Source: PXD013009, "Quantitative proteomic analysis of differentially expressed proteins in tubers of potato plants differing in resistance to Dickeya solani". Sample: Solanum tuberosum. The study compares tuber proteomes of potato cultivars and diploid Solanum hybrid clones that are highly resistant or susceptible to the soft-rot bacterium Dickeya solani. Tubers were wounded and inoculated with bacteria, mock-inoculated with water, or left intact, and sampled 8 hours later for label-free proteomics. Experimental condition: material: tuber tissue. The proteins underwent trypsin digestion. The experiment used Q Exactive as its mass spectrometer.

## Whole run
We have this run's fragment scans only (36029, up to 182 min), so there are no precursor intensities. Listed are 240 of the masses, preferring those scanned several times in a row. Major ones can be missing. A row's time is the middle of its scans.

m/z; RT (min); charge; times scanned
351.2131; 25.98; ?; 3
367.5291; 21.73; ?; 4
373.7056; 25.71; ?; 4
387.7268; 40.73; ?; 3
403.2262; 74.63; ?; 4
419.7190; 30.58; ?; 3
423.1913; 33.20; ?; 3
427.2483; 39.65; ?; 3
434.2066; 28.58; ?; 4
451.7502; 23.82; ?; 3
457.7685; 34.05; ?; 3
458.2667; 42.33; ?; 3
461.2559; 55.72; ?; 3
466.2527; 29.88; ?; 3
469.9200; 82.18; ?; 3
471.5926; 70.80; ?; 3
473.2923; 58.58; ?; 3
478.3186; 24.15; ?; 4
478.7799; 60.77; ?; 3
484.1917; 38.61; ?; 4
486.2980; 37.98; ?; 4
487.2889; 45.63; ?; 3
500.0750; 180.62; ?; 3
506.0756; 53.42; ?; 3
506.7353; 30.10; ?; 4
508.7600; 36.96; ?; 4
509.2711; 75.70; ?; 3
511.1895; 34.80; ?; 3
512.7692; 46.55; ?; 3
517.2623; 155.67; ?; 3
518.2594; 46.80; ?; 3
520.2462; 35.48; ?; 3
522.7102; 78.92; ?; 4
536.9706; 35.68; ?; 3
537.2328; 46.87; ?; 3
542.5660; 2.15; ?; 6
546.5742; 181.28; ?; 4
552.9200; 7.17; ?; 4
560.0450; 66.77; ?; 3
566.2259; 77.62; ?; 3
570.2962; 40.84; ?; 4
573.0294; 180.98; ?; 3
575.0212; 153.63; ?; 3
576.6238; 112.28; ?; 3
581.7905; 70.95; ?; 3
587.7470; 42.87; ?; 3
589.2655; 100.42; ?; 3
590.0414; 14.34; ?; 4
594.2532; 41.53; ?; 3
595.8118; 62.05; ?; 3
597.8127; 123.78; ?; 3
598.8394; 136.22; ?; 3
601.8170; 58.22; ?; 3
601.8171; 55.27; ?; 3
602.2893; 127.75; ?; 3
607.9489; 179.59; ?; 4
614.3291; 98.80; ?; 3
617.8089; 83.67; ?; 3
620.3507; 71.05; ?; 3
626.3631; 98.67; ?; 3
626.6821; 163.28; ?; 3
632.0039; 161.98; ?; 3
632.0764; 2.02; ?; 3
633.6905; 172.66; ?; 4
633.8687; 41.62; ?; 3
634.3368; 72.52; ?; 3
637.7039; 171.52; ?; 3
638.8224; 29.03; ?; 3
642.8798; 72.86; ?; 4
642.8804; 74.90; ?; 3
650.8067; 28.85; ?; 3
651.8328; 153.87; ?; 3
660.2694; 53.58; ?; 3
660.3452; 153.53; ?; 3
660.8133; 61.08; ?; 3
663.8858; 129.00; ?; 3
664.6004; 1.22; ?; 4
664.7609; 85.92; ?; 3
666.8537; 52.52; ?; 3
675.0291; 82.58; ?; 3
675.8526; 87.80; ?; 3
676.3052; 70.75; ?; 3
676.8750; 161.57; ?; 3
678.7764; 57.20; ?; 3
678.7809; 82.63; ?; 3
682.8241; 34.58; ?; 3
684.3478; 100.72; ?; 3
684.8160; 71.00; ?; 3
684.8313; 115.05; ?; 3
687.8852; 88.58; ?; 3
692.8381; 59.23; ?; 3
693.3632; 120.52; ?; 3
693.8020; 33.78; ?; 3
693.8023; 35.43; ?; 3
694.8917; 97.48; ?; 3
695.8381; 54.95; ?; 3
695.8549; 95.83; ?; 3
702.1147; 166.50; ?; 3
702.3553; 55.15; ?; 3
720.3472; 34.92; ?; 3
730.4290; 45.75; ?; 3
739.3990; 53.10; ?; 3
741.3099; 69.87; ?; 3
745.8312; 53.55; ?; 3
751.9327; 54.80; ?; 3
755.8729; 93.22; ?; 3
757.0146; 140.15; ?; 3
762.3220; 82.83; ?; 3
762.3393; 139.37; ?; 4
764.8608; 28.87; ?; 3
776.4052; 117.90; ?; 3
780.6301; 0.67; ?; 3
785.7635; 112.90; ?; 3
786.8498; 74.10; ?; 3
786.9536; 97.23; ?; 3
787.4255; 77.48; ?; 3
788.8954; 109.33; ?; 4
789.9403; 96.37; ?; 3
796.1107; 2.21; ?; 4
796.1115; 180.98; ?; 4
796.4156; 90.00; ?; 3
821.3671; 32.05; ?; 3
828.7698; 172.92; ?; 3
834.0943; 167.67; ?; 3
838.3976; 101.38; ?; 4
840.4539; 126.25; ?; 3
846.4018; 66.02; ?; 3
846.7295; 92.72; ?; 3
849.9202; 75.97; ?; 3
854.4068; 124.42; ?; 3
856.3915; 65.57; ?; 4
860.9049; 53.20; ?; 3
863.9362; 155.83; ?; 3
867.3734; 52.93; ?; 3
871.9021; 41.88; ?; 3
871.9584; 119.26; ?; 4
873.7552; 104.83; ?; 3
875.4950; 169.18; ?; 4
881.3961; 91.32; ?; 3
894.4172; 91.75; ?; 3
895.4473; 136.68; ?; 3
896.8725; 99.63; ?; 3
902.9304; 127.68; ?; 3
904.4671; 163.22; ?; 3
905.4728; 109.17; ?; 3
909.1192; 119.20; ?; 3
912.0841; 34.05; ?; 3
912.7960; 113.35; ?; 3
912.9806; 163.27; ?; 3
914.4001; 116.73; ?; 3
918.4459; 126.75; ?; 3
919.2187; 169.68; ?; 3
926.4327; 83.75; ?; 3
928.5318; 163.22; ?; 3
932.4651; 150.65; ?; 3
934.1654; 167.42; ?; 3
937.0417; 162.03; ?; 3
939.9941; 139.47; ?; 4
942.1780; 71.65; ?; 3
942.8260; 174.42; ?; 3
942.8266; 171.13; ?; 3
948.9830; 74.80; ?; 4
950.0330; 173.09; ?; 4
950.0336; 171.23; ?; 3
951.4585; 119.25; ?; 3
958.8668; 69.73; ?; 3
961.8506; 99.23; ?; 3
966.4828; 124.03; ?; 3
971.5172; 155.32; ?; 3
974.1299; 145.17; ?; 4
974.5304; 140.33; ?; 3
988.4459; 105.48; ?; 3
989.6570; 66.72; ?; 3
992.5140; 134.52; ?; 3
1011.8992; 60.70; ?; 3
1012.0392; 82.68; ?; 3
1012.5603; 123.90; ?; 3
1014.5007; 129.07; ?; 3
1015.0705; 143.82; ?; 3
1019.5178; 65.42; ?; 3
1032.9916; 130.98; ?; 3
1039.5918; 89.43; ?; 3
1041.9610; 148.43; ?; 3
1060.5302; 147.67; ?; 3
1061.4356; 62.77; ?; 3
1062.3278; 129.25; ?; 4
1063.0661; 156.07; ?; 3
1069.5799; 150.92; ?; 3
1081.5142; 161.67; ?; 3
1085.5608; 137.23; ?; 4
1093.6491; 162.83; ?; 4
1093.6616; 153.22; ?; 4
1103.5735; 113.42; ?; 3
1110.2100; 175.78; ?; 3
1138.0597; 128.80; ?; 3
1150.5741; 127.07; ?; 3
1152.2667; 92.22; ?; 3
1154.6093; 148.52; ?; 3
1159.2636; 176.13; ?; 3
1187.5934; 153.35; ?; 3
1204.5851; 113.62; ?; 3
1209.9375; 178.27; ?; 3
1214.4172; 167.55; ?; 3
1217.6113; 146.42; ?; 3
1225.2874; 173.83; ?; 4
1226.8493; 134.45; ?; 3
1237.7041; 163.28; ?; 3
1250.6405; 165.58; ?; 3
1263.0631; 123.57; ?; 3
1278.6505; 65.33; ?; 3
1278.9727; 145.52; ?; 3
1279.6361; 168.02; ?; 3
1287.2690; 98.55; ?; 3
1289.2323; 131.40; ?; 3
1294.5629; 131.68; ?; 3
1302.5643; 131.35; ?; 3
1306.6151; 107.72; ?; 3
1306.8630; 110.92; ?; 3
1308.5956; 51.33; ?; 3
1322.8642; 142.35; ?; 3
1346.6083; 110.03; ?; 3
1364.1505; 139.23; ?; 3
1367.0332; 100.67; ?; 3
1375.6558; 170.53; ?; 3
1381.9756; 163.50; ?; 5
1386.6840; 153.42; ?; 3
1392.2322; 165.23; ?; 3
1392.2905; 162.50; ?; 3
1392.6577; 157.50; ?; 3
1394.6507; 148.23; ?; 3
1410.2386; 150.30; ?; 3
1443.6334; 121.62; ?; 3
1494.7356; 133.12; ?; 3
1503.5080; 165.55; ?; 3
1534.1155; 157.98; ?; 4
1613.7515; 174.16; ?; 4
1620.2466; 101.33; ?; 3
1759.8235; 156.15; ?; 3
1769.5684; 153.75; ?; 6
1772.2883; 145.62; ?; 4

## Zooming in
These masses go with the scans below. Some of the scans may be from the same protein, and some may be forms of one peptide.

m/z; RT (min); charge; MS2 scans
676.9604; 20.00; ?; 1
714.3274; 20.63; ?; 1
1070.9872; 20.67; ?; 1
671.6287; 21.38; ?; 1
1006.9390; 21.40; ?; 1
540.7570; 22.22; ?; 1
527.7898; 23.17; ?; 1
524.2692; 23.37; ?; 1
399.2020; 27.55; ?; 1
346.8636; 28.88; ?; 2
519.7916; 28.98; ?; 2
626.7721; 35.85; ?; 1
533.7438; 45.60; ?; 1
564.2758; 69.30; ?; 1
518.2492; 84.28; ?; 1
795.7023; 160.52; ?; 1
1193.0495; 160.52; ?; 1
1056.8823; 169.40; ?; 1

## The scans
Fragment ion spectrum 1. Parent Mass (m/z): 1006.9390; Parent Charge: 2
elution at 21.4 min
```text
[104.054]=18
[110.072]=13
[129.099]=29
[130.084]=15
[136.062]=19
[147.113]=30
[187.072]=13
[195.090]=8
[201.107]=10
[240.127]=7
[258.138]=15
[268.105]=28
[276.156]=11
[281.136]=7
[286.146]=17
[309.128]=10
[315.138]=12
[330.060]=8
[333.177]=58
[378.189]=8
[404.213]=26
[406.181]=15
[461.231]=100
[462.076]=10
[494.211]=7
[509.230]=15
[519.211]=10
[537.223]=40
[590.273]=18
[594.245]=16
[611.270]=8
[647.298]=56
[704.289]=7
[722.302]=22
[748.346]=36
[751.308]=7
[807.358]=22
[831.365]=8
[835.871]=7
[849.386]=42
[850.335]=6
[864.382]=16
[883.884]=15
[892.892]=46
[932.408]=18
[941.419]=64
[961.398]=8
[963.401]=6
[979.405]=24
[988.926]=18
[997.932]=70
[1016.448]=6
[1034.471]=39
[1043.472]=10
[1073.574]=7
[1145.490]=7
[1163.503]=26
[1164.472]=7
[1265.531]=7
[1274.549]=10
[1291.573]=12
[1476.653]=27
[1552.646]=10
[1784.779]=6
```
Ions assigned:
| m/z | ion |
|---|---|
| 147.113 | y1 |
| 276.156 | y2 |
| 333.177 | y3 |
| 404.213 | y4 |
| 461.231 | y5 |
| 590.273 | y6 |
| 647.298 | y7 |
| 748.346 | y8 |
| 849.386 | y9 |
| 1034.471 | y11 |
| 1291.573 | y13 |
| 1476.653 | y15 |
| 807.358 | y16^2+ |
| 835.871 | y17^2+ |
| 864.382 | y18^2+ |
| 1784.779 | y19 |
| 892.892 | y19^2+ |
| 941.419 | y20^2+ |
| 537.223 | b6 |
| 594.245 | b7 |
| 722.302 | b8 |
| 979.405 | b10 |
| 1265.531 | b13 |
| 1552.646 | b16 |
| 130.084 | y1-17 |
| 509.230 | y11-17^2+ |
| 1274.549 | y13-17 |
| 883.884 | y19-18^2+ |
| 932.408 | y20-18^2+ |
| 519.211 | b6-18 |
| 704.289 | b8-18 |
| 961.398 | b10-18 |
| 201.107 | a2 |
| 997.932 | parent-18^2+ |
| 187.072 | EG internal |
| 309.128 | GGGH internal |
| 406.181 | PGGGH internal |
| 104.054 | imm. M |
| 110.072 | imm. H |
Peptide: MPGGGHGQQEGQTTGEGAGEK
Reliability: firm
Not ruled out: nothing close
Protein: Abscisic acid and environmental stress-inducible protein TAS14 (KY290_015061, A0ABQ7VS21)

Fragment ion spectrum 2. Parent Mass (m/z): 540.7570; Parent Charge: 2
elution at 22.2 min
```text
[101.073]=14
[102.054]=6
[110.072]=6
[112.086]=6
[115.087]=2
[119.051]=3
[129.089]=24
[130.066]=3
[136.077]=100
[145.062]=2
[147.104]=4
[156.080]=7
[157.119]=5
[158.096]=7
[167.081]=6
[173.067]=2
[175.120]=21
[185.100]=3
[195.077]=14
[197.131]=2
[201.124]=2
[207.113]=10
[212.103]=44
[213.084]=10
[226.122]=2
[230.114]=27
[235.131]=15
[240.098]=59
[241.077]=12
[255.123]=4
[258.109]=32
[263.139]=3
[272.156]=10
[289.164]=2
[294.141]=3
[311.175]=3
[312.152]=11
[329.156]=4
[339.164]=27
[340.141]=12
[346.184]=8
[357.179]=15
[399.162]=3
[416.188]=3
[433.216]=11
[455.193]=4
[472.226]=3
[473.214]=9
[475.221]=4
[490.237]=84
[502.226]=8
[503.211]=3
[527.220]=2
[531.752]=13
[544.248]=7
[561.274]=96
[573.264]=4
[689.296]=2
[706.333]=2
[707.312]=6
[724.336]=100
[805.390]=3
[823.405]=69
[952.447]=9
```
Ions assigned:
| m/z | ion |
|---|---|
| 175.120 | y1 |
| 289.164 | y2 |
| 346.184 | y3 |
| 433.216 | y4 |
| 490.237 | y5 |
| 561.274 | y6 |
| 724.336 | y7 |
| 823.405 | y8 |
| 952.447 | y9 |
| 258.109 | b2 |
| 357.179 | b3 |
| 329.156 | y3-17 |
| 416.188 | y4-17 |
| 472.226 | y5-18 |
| 473.214 | y5-17 |
| 544.248 | y6-17 |
| 706.333 | y7-18 |
| 707.312 | y7-17 |
| 805.390 | y8-18 |
| 240.098 | b2-18 |
| 339.164 | b3-18 |
| 502.226 | b4-18 |
| 503.211 | b4-17 |
| 573.264 | b5-18 |
| 230.114 | a2 |
| 531.752 | parent-18^2+ |
| 145.062 | GS internal |
| 263.139 | VY internal |
| 102.054 | imm. E |
| 112.086 | imm. R-17 |
| 136.077 | imm. Y |
Peptide: QEVYAGSGNR
Reliability: firm
Not ruled out: nothing close
Protein: Metacaspase 1 (LOC102582386, M1AV66)

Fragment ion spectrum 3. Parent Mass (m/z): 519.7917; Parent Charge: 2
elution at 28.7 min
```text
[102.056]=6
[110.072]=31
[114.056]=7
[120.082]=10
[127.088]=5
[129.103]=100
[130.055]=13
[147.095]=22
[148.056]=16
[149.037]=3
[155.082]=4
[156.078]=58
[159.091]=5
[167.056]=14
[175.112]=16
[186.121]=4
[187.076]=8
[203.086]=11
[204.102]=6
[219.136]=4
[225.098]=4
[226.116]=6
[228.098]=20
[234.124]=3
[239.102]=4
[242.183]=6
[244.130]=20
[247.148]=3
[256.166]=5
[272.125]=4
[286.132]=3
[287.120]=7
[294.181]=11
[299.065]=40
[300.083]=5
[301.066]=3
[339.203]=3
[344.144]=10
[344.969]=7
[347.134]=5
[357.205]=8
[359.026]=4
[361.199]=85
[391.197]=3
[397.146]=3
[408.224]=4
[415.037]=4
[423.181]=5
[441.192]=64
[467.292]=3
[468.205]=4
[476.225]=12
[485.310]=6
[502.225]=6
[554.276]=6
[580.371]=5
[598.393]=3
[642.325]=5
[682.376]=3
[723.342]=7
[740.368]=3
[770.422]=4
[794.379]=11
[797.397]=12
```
Ions assigned:
| m/z | ion |
|---|---|
| 156.078 | y1 |
| 287.120 | y2 |
| 344.144 | y3 |
| 441.192 | y4 |
| 554.276 | y5 |
| 682.376 | y6 |
| 797.397 | y7 |
| 242.183 | b2 |
| 485.310 | b4 |
| 598.393 | b5 |
| 423.181 | y4-18 |
| 339.203 | b3-18 |
| 467.292 | b4-18 |
| 580.371 | b5-18 |
| 110.072 | imm. H |
Peptide: IKDKIPGMH
Reliability: firm
Not ruled out: nothing close
Protein: Abscisic acid and environmental stress-inducible protein TAS14 (KY290_015061, A0ABQ7VS21)

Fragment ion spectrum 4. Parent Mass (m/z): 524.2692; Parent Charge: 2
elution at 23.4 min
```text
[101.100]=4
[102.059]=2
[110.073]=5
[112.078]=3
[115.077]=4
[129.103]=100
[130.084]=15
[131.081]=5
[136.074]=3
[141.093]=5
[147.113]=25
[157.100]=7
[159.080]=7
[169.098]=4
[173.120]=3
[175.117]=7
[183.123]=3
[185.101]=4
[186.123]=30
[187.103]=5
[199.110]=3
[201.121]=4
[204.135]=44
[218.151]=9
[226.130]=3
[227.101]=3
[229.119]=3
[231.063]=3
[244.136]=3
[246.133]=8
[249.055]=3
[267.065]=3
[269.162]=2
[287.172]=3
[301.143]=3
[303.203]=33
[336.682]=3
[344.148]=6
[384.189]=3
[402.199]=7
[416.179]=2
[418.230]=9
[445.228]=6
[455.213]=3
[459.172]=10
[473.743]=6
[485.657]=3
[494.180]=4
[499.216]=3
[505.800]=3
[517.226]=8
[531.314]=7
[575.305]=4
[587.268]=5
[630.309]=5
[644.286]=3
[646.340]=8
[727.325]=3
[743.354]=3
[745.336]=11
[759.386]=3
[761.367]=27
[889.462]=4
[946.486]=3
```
Ions assigned:
| m/z | ion |
|---|---|
| 147.113 | y1 |
| 204.135 | y2 |
| 303.203 | y3 |
| 418.230 | y4 |
| 531.314 | y5 |
| 646.340 | y6 |
| 761.367 | y7 |
| 889.462 | y8 |
| 946.486 | y9 |
| 473.743 | y9^2+ |
| 287.172 | b3 |
| 402.199 | b4 |
| 517.226 | b5 |
| 630.309 | b6 |
| 745.336 | b7 |
| 129.103 | y1-18 |
| 130.084 | y1-17 |
| 186.123 | y2-18 |
| 743.354 | y7-18 |
| 269.162 | b3-18 |
| 384.189 | b4-18 |
| 499.216 | b5-18 |
| 727.325 | b7-18 |
| 131.081 | a2 |
| 229.119 | DI internal |
| 231.063 | DD internal |
| 344.148 | DDI internal |
| 416.179 | GKDD internal |
| 459.172 | DDID internal |
Peptide: TGKDDIDVGK
Reliability: firm
Not ruled out: nothing close
Protein: Metacaspase 1 (LOC102582386, M1AV66)

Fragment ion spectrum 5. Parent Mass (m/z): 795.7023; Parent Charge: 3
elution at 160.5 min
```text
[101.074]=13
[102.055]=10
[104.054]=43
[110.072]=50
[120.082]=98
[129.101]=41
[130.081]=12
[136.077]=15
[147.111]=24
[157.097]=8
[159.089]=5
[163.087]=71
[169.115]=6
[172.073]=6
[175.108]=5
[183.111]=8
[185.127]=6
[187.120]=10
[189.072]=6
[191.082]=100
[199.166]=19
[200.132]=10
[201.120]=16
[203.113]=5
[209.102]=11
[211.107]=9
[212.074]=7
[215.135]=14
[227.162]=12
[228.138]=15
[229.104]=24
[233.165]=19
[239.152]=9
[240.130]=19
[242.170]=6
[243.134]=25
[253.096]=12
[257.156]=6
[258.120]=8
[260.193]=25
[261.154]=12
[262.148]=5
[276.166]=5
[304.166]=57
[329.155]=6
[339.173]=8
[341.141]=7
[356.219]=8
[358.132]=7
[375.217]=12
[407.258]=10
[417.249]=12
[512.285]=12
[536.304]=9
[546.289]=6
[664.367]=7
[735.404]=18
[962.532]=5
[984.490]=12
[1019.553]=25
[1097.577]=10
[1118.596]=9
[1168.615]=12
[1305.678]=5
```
Ions assigned:
| m/z | ion |
|---|---|
| 147.111 | y1 |
| 260.193 | y2 |
| 407.258 | y3 |
| 536.304 | y4 |
| 664.367 | y5 |
| 735.404 | y6 |
| 962.532 | y8 |
| 1019.553 | y9 |
| 1118.596 | y10 |
| 358.132 | b3 |
| 129.101 | y1-18 |
| 102.055 | imm. E |
| 104.054 | imm. M |
| 120.082 | imm. F |
Peptide: NNEQGGGSGFMGMVGNLAQEFLK
Reliability: good
Not ruled out: nothing close
Protein: Metacaspase 1 (LOC102582386, M1AV66)

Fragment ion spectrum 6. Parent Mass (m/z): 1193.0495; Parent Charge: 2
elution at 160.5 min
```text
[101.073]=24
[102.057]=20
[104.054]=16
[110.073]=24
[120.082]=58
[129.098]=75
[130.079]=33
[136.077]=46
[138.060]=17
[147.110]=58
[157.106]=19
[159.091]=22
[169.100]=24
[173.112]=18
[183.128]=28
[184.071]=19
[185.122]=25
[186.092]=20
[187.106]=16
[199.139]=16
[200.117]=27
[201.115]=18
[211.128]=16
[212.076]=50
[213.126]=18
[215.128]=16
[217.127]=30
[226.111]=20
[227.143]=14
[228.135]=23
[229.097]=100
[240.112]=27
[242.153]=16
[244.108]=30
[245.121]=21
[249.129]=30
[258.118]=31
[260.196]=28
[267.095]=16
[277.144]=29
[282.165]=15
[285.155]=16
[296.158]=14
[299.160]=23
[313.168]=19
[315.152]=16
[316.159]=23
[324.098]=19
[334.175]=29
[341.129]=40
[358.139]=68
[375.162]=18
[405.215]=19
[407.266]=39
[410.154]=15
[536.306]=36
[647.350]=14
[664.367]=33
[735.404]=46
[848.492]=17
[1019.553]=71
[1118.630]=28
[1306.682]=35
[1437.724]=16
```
Same neutral mass as scan 5, at another charge and at about the same time. Shared peaks include that scan's b3, y2, y3, y4, y5, y6 and y9.
Ions assigned:
| m/z | ion |
|---|---|
| 260.196 | y2 |
| 407.266 | y3 |
| 536.306 | y4 |
| 664.367 | y5 |
| 735.404 | y6 |
| 848.492 | y7 |
| 1019.553 | y9 |
| 1118.630 | y10 |
| 1306.682 | y12 |
| 1437.724 | y13 |
| 229.097 | b2 |
| 358.139 | b3 |
| 647.350 | y5-17 |
| 285.155 | GNL internal |
| 104.054 | imm. M |
| 120.082 | imm. F |
Peptide: NNEQGGGSGFMGMVGNLAQEFLK
Reliability: firm
Not ruled out: nothing close
Protein: Metacaspase 1 (LOC102582386, M1AV66)

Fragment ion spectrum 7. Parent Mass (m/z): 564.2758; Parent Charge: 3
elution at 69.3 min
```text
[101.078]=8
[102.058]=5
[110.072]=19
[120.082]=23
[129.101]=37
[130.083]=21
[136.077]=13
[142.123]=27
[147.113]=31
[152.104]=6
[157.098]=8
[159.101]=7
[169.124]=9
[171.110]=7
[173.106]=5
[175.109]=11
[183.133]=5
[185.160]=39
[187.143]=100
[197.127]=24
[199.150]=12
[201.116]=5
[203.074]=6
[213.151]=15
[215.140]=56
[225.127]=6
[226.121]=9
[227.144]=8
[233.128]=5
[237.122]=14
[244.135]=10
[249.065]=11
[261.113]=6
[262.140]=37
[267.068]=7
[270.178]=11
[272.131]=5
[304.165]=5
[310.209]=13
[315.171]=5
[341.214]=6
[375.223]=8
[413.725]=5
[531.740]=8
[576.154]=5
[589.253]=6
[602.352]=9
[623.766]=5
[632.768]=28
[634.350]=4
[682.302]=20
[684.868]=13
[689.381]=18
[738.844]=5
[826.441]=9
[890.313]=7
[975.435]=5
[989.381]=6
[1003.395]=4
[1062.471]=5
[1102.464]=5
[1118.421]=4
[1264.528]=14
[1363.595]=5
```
Ions assigned:
| m/z | ion |
|---|---|
| 147.113 | y1 |
| 262.140 | y2 |
| 375.223 | y3 |
| 602.352 | y6 |
| 689.381 | y7 |
| 826.441 | y8 |
| 413.725 | y8^2+ |
| 975.435 | y9 |
| 1062.471 | y10 |
| 531.740 | y10^2+ |
| 589.253 | y11^2+ |
| 1264.528 | y12 |
| 632.768 | y12^2+ |
| 1363.595 | y13 |
| 682.302 | y13^2+ |
| 738.844 | y14^2+ |
| 215.140 | b2 |
| 129.101 | y1-18 |
| 623.766 | y12-18^2+ |
| 197.127 | b2-18 |
| 310.209 | b3-18 |
| 187.143 | a2 |
| 110.072 | imm. H |
Peptide: ITIVSDSC[Methylthio]HSGGLIDK
Reliability: firm
Not ruled out: nothing close
Protein: Metacaspase 1 (LOC102582386, M1AV66)

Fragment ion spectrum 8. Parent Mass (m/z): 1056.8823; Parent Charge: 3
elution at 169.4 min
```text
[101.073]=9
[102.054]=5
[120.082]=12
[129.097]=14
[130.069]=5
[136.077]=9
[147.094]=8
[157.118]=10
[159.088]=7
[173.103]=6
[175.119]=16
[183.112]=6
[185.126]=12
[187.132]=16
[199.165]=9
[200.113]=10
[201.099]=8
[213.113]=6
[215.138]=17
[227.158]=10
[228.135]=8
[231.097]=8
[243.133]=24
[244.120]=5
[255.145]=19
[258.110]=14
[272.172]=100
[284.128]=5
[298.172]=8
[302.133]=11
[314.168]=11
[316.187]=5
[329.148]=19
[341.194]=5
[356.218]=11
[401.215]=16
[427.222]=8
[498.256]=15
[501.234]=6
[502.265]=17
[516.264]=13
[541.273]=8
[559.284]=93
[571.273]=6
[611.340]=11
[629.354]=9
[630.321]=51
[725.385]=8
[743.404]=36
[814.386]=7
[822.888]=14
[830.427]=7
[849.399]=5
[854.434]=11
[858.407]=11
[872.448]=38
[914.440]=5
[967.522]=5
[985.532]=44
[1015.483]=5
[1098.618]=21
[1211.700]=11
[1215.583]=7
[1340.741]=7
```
Ions assigned:
| m/z | ion |
|---|---|
| 175.119 | y1 |
| 272.172 | y2 |
| 401.215 | y3 |
| 502.265 | y4 |
| 559.284 | y5 |
| 630.321 | y6 |
| 872.448 | y8 |
| 985.532 | y9 |
| 1098.618 | y10 |
| 1211.700 | y11 |
| 1340.741 | y12 |
| 215.138 | b2 |
| 316.187 | b3 |
| 516.264 | b5 |
| 629.354 | b6 |
| 830.427 | b8 |
| 1215.583 | b12 |
| 255.145 | y2-17 |
| 541.273 | y5-18 |
| 854.434 | y8-18 |
| 967.522 | y9-18 |
| 298.172 | b3-18 |
| 427.222 | b4-18 |
| 498.256 | b5-18 |
| 611.340 | b6-18 |
| 725.385 | b7-18 |
| 228.135 | LN internal |
| 231.097 | TE internal |
| 243.133 | LE internal |
| 258.110 | QE internal |
| 302.133 | TEA internal |
| 329.148 | QEA internal |
| 356.218 | LEL internal |
| 102.054 | imm. E |
Peptide: TLTEALNSGQEATAQEALELLIELAGTEPR
Reliability: firm
Not ruled out: nothing close
Protein: EMB2734 (LOC102592059, M1BAR8)

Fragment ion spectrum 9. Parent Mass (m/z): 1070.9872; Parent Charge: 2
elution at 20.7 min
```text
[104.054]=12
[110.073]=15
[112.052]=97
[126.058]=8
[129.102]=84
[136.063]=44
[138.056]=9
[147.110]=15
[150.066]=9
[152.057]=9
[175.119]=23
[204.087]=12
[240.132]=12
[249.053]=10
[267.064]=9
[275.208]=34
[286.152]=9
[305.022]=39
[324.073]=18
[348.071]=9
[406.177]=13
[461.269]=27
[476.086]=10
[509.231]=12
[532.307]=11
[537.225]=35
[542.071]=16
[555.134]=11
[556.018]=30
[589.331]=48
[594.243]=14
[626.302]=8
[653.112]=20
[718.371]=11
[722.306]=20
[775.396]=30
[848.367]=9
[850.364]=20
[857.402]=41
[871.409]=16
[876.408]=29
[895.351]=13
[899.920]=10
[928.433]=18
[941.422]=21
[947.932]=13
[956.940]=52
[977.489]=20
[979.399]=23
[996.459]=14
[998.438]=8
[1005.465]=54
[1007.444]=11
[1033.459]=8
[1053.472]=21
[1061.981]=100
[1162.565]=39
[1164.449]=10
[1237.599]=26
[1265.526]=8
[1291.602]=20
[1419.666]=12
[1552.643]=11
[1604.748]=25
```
Relative to scan 1, the neutral mass is about 128.10 Da heavier. Recurring here: that scan's b6, b7, b8, b10, b13, b16 and y1. Shifted by that mass: that scan's y3 to 461.269 (y4 here), y4 to 532.307 (y5 here), y5 to 589.331 (y6 here), y6 to 718.371 (y7 here), y7 to 775.396 (y8 here).
Ions assigned:
| m/z | ion |
|---|---|
| 147.110 | y1 |
| 275.208 | y2 |
| 461.269 | y4 |
| 532.307 | y5 |
| 589.331 | y6 |
| 718.371 | y7 |
| 775.396 | y8 |
| 977.489 | y10 |
| 1162.565 | y12 |
| 1291.602 | y13 |
| 1419.666 | y14 |
| 1604.748 | y16 |
| 871.409 | y17^2+ |
| 899.920 | y18^2+ |
| 928.433 | y19^2+ |
| 956.940 | y20^2+ |
| 1005.465 | y21^2+ |
| 537.225 | b6 |
| 594.243 | b7 |
| 722.306 | b8 |
| 850.364 | b9 |
| 979.399 | b10 |
| 1265.526 | b13 |
| 1552.643 | b16 |
| 129.102 | y1-18 |
| 947.932 | y20-18^2+ |
| 996.459 | y21-18^2+ |
| 509.231 | a6 |
| 1061.981 | parent-18^2+ |
| 104.054 | imm. M |
| 110.073 | imm. H |
Peptide: MPGGGHGQQEGQTTGEGAGEKK
Reliability: firm
Not ruled out: nothing close
Protein: Abscisic acid and environmental stress-inducible protein TAS14 (KY290_015061, A0ABQ7VS21)

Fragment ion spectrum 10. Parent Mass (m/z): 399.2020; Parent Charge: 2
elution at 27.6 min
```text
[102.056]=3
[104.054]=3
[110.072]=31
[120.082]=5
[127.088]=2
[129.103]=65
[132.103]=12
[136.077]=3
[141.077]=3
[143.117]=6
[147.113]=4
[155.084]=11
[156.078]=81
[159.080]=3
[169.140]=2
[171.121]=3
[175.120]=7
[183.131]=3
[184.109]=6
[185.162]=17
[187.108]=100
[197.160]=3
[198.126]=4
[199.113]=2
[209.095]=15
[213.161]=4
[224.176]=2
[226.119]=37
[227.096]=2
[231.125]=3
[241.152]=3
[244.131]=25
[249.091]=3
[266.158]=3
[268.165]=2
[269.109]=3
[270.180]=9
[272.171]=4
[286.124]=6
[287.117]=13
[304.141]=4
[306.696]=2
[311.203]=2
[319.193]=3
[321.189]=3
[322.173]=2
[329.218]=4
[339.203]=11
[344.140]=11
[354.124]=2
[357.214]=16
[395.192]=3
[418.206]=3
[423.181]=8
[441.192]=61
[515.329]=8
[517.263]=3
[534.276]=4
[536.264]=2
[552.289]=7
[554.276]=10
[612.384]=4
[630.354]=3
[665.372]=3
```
Compared with scan 3, the neutral mass is about 241.18 Da lighter. Shared peaks include scan 3's y1, y2, y3, y4 and y5. Moved by the same mass: scan 3's b4 to 244.131 (b2 here), b5 to 357.214 (b3 here).
Ions assigned:
| m/z | ion |
|---|---|
| 156.078 | y1 |
| 287.117 | y2 |
| 344.140 | y3 |
| 441.192 | y4 |
| 554.276 | y5 |
| 244.131 | b2 |
| 357.214 | b3 |
| 269.109 | y2-18 |
| 423.181 | y4-18 |
| 226.119 | b2-18 |
| 339.203 | b3-18 |
| 329.218 | a3 |
| 268.165 | IPG internal |
| 286.124 | PGM internal |
| 104.054 | imm. M |
| 110.072 | imm. H |
Peptide: DKIPGMH
Reliability: firm
Not ruled out: nothing close
Protein: Abscisic acid and environmental stress-inducible protein TAS14 (KY290_015061, A0ABQ7VS21)

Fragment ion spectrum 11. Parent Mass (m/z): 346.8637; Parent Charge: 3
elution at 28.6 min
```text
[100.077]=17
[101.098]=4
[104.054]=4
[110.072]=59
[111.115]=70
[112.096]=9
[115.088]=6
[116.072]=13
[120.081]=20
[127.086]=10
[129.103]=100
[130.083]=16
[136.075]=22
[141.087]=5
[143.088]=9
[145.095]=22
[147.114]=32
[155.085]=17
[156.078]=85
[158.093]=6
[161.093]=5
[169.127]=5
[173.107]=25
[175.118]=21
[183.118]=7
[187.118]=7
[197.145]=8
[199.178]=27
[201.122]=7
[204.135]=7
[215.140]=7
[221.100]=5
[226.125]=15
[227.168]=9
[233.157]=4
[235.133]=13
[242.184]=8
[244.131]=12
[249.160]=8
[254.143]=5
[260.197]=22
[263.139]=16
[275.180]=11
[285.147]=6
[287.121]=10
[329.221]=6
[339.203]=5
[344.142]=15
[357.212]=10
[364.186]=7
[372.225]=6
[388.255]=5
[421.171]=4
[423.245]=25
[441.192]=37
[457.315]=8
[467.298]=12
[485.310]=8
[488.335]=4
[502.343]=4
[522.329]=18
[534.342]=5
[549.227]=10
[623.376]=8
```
The same neutral mass as scan 3, at another charge and at about the same time. The peaks in common include that scan's b2, b4, y1, y2, y3 and y4.
Ions assigned:
| m/z | ion |
|---|---|
| 156.078 | y1 |
| 287.121 | y2 |
| 344.142 | y3 |
| 441.192 | y4 |
| 221.100 | y4^2+ |
| 242.184 | b2 |
| 357.212 | b3 |
| 485.310 | b4 |
| 339.203 | b3-18 |
| 467.298 | b4-18 |
| 329.221 | a3 |
| 457.315 | a4 |
| 372.225 | KDK internal |
| 104.054 | imm. M |
| 110.072 | imm. H |
Peptide: IKDKIPGMH
Reliability: firm
Not ruled out: nothing close
Protein: Abscisic acid and environmental stress-inducible protein TAS14 (KY290_015061, A0ABQ7VS21)

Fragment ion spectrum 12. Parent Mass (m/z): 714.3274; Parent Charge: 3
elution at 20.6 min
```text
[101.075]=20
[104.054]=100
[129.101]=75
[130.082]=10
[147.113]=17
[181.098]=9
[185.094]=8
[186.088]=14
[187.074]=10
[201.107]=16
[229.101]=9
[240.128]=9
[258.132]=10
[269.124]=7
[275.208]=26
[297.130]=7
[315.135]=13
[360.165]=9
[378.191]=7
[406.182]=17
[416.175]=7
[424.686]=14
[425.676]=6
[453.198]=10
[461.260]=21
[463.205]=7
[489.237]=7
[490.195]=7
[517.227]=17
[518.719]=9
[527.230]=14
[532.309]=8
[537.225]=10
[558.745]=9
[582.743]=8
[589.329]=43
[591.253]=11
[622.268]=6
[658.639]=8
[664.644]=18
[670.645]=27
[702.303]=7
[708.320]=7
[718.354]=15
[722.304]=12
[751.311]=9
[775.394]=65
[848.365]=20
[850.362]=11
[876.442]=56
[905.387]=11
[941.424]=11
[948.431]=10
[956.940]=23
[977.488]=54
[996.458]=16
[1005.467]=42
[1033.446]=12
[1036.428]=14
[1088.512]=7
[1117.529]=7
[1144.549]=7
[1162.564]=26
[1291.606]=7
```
Same neutral mass as scan 9, at another charge and at about the same time. Recurring here: scan 9's y5, y6, y8, y10, y12, y13, y20^2+ and y21^2+.
Ions assigned:
| m/z | ion |
|---|---|
| 147.113 | y1 |
| 275.208 | y2 |
| 532.309 | y5 |
| 589.329 | y6 |
| 775.394 | y8 |
| 876.442 | y9 |
| 977.488 | y10 |
| 1162.564 | y12 |
| 1291.606 | y13 |
| 956.940 | y20^2+ |
| 1005.467 | y21^2+ |
| 670.645 | y21^3+ |
| 229.101 | b2 |
| 537.225 | b6 |
| 722.304 | b8 |
| 850.362 | b9 |
| 1036.428 | b11 |
| 518.719 | b11^2+ |
| 582.743 | b12^2+ |
| 129.101 | y1-18 |
| 1088.512 | y11-17 |
| 1144.549 | y12-18 |
| 948.431 | y20-17^2+ |
| 996.458 | y21-18^2+ |
| 201.107 | a2 |
| 708.320 | parent-18^3+ |
| 186.088 | GQ internal |
| 269.124 | PGGG internal |
| 406.182 | PGGGH internal |
| 416.175 | EGQT internal |
| 463.205 | PGGGHG internal |
| 104.054 | imm. M |
Peptide: MPGGGHGQQEGQTTGEGAGEKK
Reliability: firm
Not ruled out: nothing close
Protein: Abscisic acid and environmental stress-inducible protein TAS14 (KY290_015061, A0ABQ7VS21)

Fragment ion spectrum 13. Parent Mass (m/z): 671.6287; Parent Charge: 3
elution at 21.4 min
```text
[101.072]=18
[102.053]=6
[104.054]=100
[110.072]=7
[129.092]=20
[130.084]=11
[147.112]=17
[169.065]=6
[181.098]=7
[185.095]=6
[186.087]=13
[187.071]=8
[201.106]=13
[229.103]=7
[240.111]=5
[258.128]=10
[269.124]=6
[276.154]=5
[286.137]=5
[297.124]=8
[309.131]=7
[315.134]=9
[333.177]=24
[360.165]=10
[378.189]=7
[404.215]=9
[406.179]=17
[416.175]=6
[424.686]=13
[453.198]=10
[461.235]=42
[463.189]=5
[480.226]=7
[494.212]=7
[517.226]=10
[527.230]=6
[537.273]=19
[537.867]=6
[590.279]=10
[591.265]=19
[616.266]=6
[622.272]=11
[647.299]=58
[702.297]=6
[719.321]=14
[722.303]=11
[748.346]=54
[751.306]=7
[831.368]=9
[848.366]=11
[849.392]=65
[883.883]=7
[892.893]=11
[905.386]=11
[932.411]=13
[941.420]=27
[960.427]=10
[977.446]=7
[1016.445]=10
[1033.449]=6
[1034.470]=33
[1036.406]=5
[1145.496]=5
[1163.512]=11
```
Same neutral mass as scan 1, at another charge and at about the same time. Shared peaks include that scan's y5, y6, y7, y8, y9, y11, y19^2+ and y20^2+.
Ions assigned:
| m/z | ion |
|---|---|
| 147.112 | y1 |
| 276.154 | y2 |
| 333.177 | y3 |
| 404.215 | y4 |
| 461.235 | y5 |
| 590.279 | y6 |
| 647.299 | y7 |
| 748.346 | y8 |
| 849.392 | y9 |
| 977.446 | y10 |
| 1034.470 | y11 |
| 1163.512 | y12 |
| 892.893 | y19^2+ |
| 941.420 | y20^2+ |
| 229.103 | b2 |
| 722.303 | b8 |
| 130.084 | y1-17 |
| 960.427 | y10-17 |
| 480.226 | y10-18^2+ |
| 1145.496 | y12-18 |
| 883.883 | y19-18^2+ |
| 932.411 | y20-18^2+ |
| 201.106 | a2 |
| 258.128 | a3 |
| 186.087 | GQ internal |
| 187.071 | EG internal |
| 269.124 | PGGG internal |
| 309.131 | GGGH internal |
| 416.175 | EGQT internal |
| 101.072 | imm. Q |
| 102.053 | imm. E |
| 104.054 | imm. M |
| 110.072 | imm. H |
Peptide: MPGGGHGQQEGQTTGEGAGEK
Reliability: firm
Not ruled out: nothing close
Protein: Abscisic acid and environmental stress-inducible protein TAS14 (KY290_015061, A0ABQ7VS21)

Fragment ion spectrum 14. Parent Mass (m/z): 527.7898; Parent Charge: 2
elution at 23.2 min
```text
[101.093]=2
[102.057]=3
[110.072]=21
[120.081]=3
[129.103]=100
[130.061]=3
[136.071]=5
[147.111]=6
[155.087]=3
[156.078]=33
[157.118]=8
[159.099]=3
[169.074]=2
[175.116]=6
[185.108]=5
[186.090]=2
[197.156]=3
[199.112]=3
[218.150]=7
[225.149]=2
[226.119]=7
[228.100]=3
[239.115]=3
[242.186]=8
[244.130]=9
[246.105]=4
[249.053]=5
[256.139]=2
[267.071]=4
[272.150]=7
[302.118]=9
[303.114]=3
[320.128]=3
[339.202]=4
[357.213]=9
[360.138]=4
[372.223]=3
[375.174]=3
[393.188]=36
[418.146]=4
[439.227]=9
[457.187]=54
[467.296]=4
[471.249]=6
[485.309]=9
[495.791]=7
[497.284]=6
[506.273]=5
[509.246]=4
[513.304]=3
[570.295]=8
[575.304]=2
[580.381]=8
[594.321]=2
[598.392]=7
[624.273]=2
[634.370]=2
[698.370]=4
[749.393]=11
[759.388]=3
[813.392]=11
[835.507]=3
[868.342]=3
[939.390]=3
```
Compared with scan 11, this peptide measures about 16.00 Da heavier. Shared peaks include that scan's b2, b3, b4 and y1. Moved by the same mass: scan 11's y2 to 303.114, y3 to 360.138, y4 to 457.187.
Ions assigned:
| m/z | ion |
|---|---|
| 156.078 | y1 |
| 303.114 | y2 |
| 360.138 | y3 |
| 457.187 | y4 |
| 698.370 | y6 |
| 813.392 | y7 |
| 471.249 | y8^2+ |
| 242.186 | b2 |
| 357.213 | b3 |
| 485.309 | b4 |
| 598.392 | b5 |
| 239.115 | y2-64 |
| 393.188 | y4-64 |
| 506.273 | y5-64 |
| 634.370 | y6-64 |
| 749.393 | y7-64 |
| 339.202 | b3-18 |
| 467.296 | b4-18 |
| 580.381 | b5-18 |
| 835.507 | b8-64 |
| 495.791 | parent-64^2+ |
| 302.118 | PGM[Oxidation] internal |
| 372.223 | KDK internal |
| 110.072 | imm. H |
Peptide: IKDKIPGM[Oxidation]H
Reliability: firm
Not ruled out: nothing close
Protein: Abscisic acid and environmental stress-inducible protein TAS14 (KY290_015061, A0ABQ7VS21)

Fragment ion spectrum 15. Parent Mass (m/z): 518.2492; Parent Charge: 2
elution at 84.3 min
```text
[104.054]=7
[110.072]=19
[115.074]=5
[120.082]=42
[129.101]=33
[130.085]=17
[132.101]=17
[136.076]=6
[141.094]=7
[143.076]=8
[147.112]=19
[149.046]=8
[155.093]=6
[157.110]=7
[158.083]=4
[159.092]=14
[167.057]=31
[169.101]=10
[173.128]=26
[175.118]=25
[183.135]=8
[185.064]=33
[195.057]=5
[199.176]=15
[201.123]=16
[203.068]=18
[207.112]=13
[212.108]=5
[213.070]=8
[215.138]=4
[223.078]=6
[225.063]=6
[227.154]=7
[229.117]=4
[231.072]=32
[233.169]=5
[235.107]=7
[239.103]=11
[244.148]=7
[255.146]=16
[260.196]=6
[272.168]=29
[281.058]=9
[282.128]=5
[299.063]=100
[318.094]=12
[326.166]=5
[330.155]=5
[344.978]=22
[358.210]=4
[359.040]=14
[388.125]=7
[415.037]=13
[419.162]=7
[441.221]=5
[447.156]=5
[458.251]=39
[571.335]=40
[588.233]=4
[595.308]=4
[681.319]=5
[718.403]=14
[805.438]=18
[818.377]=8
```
Ions assigned:
| m/z | ion |
|---|---|
| 175.118 | y1 |
| 272.168 | y2 |
| 458.251 | y3 |
| 571.335 | y4 |
| 718.403 | y5 |
| 805.438 | y6 |
| 318.094 | b3 |
| 255.146 | y2-17 |
| 441.221 | y3-17 |
| 447.156 | b4-18 |
| 203.068 | a2 |
| 120.082 | imm. F |
| 159.092 | imm. W |
Peptide: DDSFIWPR
Reliability: firm
Not ruled out: nothing close
Protein: EMB2734 (LOC102592059, M1BAR8)

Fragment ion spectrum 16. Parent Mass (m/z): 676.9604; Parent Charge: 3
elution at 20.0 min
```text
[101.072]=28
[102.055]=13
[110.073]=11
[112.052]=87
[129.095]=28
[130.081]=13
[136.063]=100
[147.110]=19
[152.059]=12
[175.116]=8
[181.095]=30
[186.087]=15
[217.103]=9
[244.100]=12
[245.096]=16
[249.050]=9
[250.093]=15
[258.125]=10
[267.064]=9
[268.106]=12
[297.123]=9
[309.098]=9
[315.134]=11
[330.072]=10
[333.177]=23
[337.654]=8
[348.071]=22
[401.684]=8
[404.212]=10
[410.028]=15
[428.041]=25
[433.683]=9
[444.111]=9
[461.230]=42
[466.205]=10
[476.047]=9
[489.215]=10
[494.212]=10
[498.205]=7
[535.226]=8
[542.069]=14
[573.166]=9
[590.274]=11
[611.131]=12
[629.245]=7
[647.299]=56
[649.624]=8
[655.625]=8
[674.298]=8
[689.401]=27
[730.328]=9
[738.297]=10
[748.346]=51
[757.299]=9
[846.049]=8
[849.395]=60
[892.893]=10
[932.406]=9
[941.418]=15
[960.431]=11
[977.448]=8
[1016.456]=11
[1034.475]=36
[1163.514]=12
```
Compared with scan 13, the neutral mass is about 16.00 Da heavier. Recurring here: that scan's y7, y8, y9, y10, y11, y12, y19^2+ and y20^2+. Moved by the same mass: that scan's b2 to 245.096, b8 to 738.297.
Ions assigned:
| m/z | ion |
|---|---|
| 147.110 | y1 |
| 333.177 | y3 |
| 404.212 | y4 |
| 461.230 | y5 |
| 590.274 | y6 |
| 647.299 | y7 |
| 748.346 | y8 |
| 849.395 | y9 |
| 977.448 | y10 |
| 1034.475 | y11 |
| 1163.514 | y12 |
| 892.893 | y19^2+ |
| 941.418 | y20^2+ |
| 245.096 | b2 |
| 738.297 | b8 |
| 433.683 | b9^2+ |
| 498.205 | b10^2+ |
| 730.328 | y8-18 |
| 960.431 | y10-17 |
| 1016.456 | y11-18 |
| 932.406 | y20-18^2+ |
| 268.106 | b6-18^2+ |
| 674.298 | b8-64 |
| 217.103 | a2 |
| 655.625 | parent-64^3+ |
| 186.087 | GQ internal |
| 101.072 | imm. Q |
| 102.055 | imm. E |
| 110.073 | imm. H |
Peptide: M[Oxidation]PGGGHGQQEGQTTGEGAGEK
Reliability: firm
Not ruled out: nothing close
Protein: Abscisic acid and environmental stress-inducible protein TAS14 (KY290_015061, A0ABQ7VS21)

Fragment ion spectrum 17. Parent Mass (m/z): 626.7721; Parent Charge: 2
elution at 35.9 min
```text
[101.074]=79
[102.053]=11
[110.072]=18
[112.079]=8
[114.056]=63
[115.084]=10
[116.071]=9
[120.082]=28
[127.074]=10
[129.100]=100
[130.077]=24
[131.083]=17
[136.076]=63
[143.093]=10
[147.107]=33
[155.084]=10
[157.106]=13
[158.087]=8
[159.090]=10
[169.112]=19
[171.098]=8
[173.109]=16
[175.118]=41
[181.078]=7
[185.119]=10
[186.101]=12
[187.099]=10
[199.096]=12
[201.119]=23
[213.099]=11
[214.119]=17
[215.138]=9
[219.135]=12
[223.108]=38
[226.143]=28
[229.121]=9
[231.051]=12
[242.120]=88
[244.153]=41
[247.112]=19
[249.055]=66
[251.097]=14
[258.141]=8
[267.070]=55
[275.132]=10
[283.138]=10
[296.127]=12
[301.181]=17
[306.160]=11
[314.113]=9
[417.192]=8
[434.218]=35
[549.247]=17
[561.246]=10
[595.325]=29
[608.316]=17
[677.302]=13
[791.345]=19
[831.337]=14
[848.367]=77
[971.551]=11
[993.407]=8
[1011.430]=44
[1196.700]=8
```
Ions assigned:
| m/z | ion |
|---|---|
| 175.118 | y1 |
| 306.160 | y2 |
| 434.218 | y3 |
| 549.247 | y4 |
| 677.302 | y5 |
| 791.345 | y6 |
| 848.367 | y7 |
| 1011.430 | y8 |
| 114.056 | b1 |
| 417.192 | y3-17 |
| 831.337 | y7-17 |
| 561.246 | y9-18^2+ |
| 214.119 | a2 |
| 136.076 | imm. Y |
Peptide: [Acetyl]-AQYGNQDQMR
Reliability: firm
Not ruled out: nothing close
Protein: Abscisic acid and environmental stress-inducible protein TAS14 (KY290_015061, A0ABQ7VS21)

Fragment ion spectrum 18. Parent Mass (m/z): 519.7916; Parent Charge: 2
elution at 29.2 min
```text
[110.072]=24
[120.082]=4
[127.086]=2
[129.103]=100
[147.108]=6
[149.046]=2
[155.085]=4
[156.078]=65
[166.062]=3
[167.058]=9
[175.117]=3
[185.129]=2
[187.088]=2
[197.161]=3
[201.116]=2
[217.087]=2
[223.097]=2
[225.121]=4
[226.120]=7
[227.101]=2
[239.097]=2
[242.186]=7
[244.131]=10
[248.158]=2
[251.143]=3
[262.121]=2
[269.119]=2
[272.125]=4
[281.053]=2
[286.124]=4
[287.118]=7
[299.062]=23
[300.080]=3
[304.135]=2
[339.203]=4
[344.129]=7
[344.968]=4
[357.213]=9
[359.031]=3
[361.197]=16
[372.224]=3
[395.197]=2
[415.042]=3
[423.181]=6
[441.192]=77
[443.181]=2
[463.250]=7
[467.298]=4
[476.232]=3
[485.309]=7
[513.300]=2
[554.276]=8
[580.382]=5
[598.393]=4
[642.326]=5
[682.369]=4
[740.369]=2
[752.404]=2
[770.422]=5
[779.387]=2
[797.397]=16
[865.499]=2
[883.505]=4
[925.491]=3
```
The same precursor as scan 3. Recurring here: scan 3's b4, b5, y1, y2, y4, y5, y6 and y7.
Ions assigned:
| m/z | ion |
|---|---|
| 156.078 | y1 |
| 287.118 | y2 |
| 441.192 | y4 |
| 554.276 | y5 |
| 682.369 | y6 |
| 797.397 | y7 |
| 925.491 | y8 |
| 463.250 | y8^2+ |
| 242.186 | b2 |
| 357.213 | b3 |
| 485.309 | b4 |
| 598.393 | b5 |
| 883.505 | b8 |
| 423.181 | y4-18 |
| 779.387 | y7-18 |
| 339.203 | b3-18 |
| 467.298 | b4-18 |
| 580.382 | b5-18 |
| 865.499 | b8-18 |
| 244.131 | KD internal |
| 286.124 | PGM internal |
| 372.224 | KDK internal |
| 110.072 | imm. H |
Peptide: IKDKIPGMH
Reliability: firm
Not ruled out: nothing close
Protein: Abscisic acid and environmental stress-inducible protein TAS14 (KY290_015061, A0ABQ7VS21)

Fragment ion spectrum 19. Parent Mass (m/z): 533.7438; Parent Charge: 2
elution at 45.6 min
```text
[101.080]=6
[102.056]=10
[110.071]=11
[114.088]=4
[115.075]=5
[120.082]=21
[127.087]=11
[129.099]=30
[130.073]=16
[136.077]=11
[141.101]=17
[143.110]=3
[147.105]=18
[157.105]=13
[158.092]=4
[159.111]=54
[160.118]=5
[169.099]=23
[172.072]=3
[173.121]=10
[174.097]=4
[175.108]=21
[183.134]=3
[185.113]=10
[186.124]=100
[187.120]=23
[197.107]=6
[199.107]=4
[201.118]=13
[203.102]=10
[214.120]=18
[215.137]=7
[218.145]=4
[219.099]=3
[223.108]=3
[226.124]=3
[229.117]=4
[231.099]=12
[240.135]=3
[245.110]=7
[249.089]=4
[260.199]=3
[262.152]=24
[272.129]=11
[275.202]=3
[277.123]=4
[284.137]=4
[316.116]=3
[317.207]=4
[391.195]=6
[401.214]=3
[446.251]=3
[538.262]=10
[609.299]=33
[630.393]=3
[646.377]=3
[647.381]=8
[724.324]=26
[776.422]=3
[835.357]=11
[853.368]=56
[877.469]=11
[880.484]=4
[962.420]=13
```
Ions assigned:
| m/z | ion |
|---|---|
| 262.152 | y2 |
| 391.195 | y3 |
| 538.262 | y4 |
| 609.299 | y5 |
| 724.324 | y6 |
| 853.368 | y7 |
| 214.120 | b2 |
| 158.092 | y1-17 |
| 835.357 | y7-18 |
| 186.124 | a2 |
| 316.116 | EDA internal |
| 102.056 | imm. E |
| 120.082 | imm. F |
Peptide: NVEDAFESR
Reliability: firm
Not ruled out: nothing close
Protein: Metacaspase 1 (LOC102582386, M1AV66)

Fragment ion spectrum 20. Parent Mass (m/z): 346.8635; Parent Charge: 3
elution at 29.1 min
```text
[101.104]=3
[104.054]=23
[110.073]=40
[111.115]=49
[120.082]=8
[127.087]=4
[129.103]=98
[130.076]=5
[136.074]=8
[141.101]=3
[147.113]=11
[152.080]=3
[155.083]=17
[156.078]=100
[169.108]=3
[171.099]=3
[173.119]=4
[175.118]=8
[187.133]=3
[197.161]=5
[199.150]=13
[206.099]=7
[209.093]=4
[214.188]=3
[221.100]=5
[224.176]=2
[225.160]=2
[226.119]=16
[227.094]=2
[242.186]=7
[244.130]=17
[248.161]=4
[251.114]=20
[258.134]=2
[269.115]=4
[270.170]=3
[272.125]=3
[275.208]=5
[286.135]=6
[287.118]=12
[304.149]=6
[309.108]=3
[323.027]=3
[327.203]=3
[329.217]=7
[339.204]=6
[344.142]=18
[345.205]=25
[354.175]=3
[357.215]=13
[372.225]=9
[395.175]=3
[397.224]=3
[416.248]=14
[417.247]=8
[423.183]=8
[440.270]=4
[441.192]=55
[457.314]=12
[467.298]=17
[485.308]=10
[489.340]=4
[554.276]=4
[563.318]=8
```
Same neutral mass as scan 18, in a different charge state and at about the same time. Shared peaks include scan 18's b2, b3, b4, y1, y2, y4 and y5.
Ions assigned:
| m/z | ion |
|---|---|
| 156.078 | y1 |
| 287.118 | y2 |
| 344.142 | y3 |
| 441.192 | y4 |
| 221.100 | y4^2+ |
| 554.276 | y5 |
| 242.186 | b2 |
| 357.215 | b3 |
| 485.308 | b4 |
| 423.183 | y4-18 |
| 224.176 | b2-18 |
| 225.160 | b2-17 |
| 339.204 | b3-18 |
| 467.298 | b4-18 |
| 329.217 | a3 |
| 457.314 | a4 |
| 127.087 | PG-28 internal |
| 155.083 | PG internal |
| 244.130 | KD internal |
| 372.225 | KDK internal |
| 104.054 | imm. M |
| 110.073 | imm. H |
Peptide: IKDKIPGMH
Reliability: firm
Not ruled out: nothing close
Protein: Abscisic acid and environmental stress-inducible protein TAS14 (KY290_015061, A0ABQ7VS21)

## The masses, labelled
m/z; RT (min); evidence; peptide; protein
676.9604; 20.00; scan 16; M[Oxidation]PGGGHGQQEGQTTGEGAGEK; Abscisic acid and environmental stress-inducible protein TAS14 (A0ABQ7VS21)
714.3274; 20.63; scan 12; MPGGGHGQQEGQTTGEGAGEKK; Abscisic acid and environmental stress-inducible protein TAS14 (A0ABQ7VS21)
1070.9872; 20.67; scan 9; MPGGGHGQQEGQTTGEGAGEKK; Abscisic acid and environmental stress-inducible protein TAS14 (A0ABQ7VS21)
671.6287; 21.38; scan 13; MPGGGHGQQEGQTTGEGAGEK; Abscisic acid and environmental stress-inducible protein TAS14 (A0ABQ7VS21)
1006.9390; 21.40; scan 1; MPGGGHGQQEGQTTGEGAGEK; Abscisic acid and environmental stress-inducible protein TAS14 (A0ABQ7VS21)
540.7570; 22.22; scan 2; QEVYAGSGNR; Metacaspase 1 (M1AV66)
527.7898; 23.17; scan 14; IKDKIPGM[Oxidation]H; Abscisic acid and environmental stress-inducible protein TAS14 (A0ABQ7VS21)
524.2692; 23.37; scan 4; TGKDDIDVGK; Metacaspase 1 (M1AV66)
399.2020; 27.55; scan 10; DKIPGMH; Abscisic acid and environmental stress-inducible protein TAS14 (A0ABQ7VS21)
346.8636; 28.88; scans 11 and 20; IKDKIPGMH; Abscisic acid and environmental stress-inducible protein TAS14 (A0ABQ7VS21)
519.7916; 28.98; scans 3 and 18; IKDKIPGMH; Abscisic acid and environmental stress-inducible protein TAS14 (A0ABQ7VS21)
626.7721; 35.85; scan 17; [Acetyl]-AQYGNQDQMR; Abscisic acid and environmental stress-inducible protein TAS14 (A0ABQ7VS21)
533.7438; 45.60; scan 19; NVEDAFESR; Metacaspase 1 (M1AV66)
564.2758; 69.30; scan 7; ITIVSDSC[Methylthio]HSGGLIDK; Metacaspase 1 (M1AV66)
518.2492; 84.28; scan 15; DDSFIWPR; EMB2734 (M1BAR8)
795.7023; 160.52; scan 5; NNEQGGGSGFMGMVGNLAQEFLK; Metacaspase 1 (M1AV66)
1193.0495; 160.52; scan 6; NNEQGGGSGFMGMVGNLAQEFLK; Metacaspase 1 (M1AV66)
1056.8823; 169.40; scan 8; TLTEALNSGQEATAQEALELLIELAGTEPR; EMB2734 (M1BAR8)

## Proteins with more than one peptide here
- Scans 1, 3, 9, 10, 11, 12, 13, 14, 16, 17, 18 and 20: 5 peptides of Abscisic acid and environmental stress-inducible protein TAS14 (KY290_015061, A0ABQ7VS21). These scans cover residues 2-11, 110-131 and 137-145 of its 145 residues.
- Scans 2, 4, 5, 6, 7 and 19: 5 peptides of Metacaspase 1 (LOC102582386, M1AV66). These scans cover residues 132-147, 178-186, 238-247, 278-300 and 323-332 of its 416 residues.
- Scans 8 and 15: 2 peptides of EMB2734 (LOC102592059, M1BAR8). These scans cover residues 83-90 and 230-259 of its 1111 residues.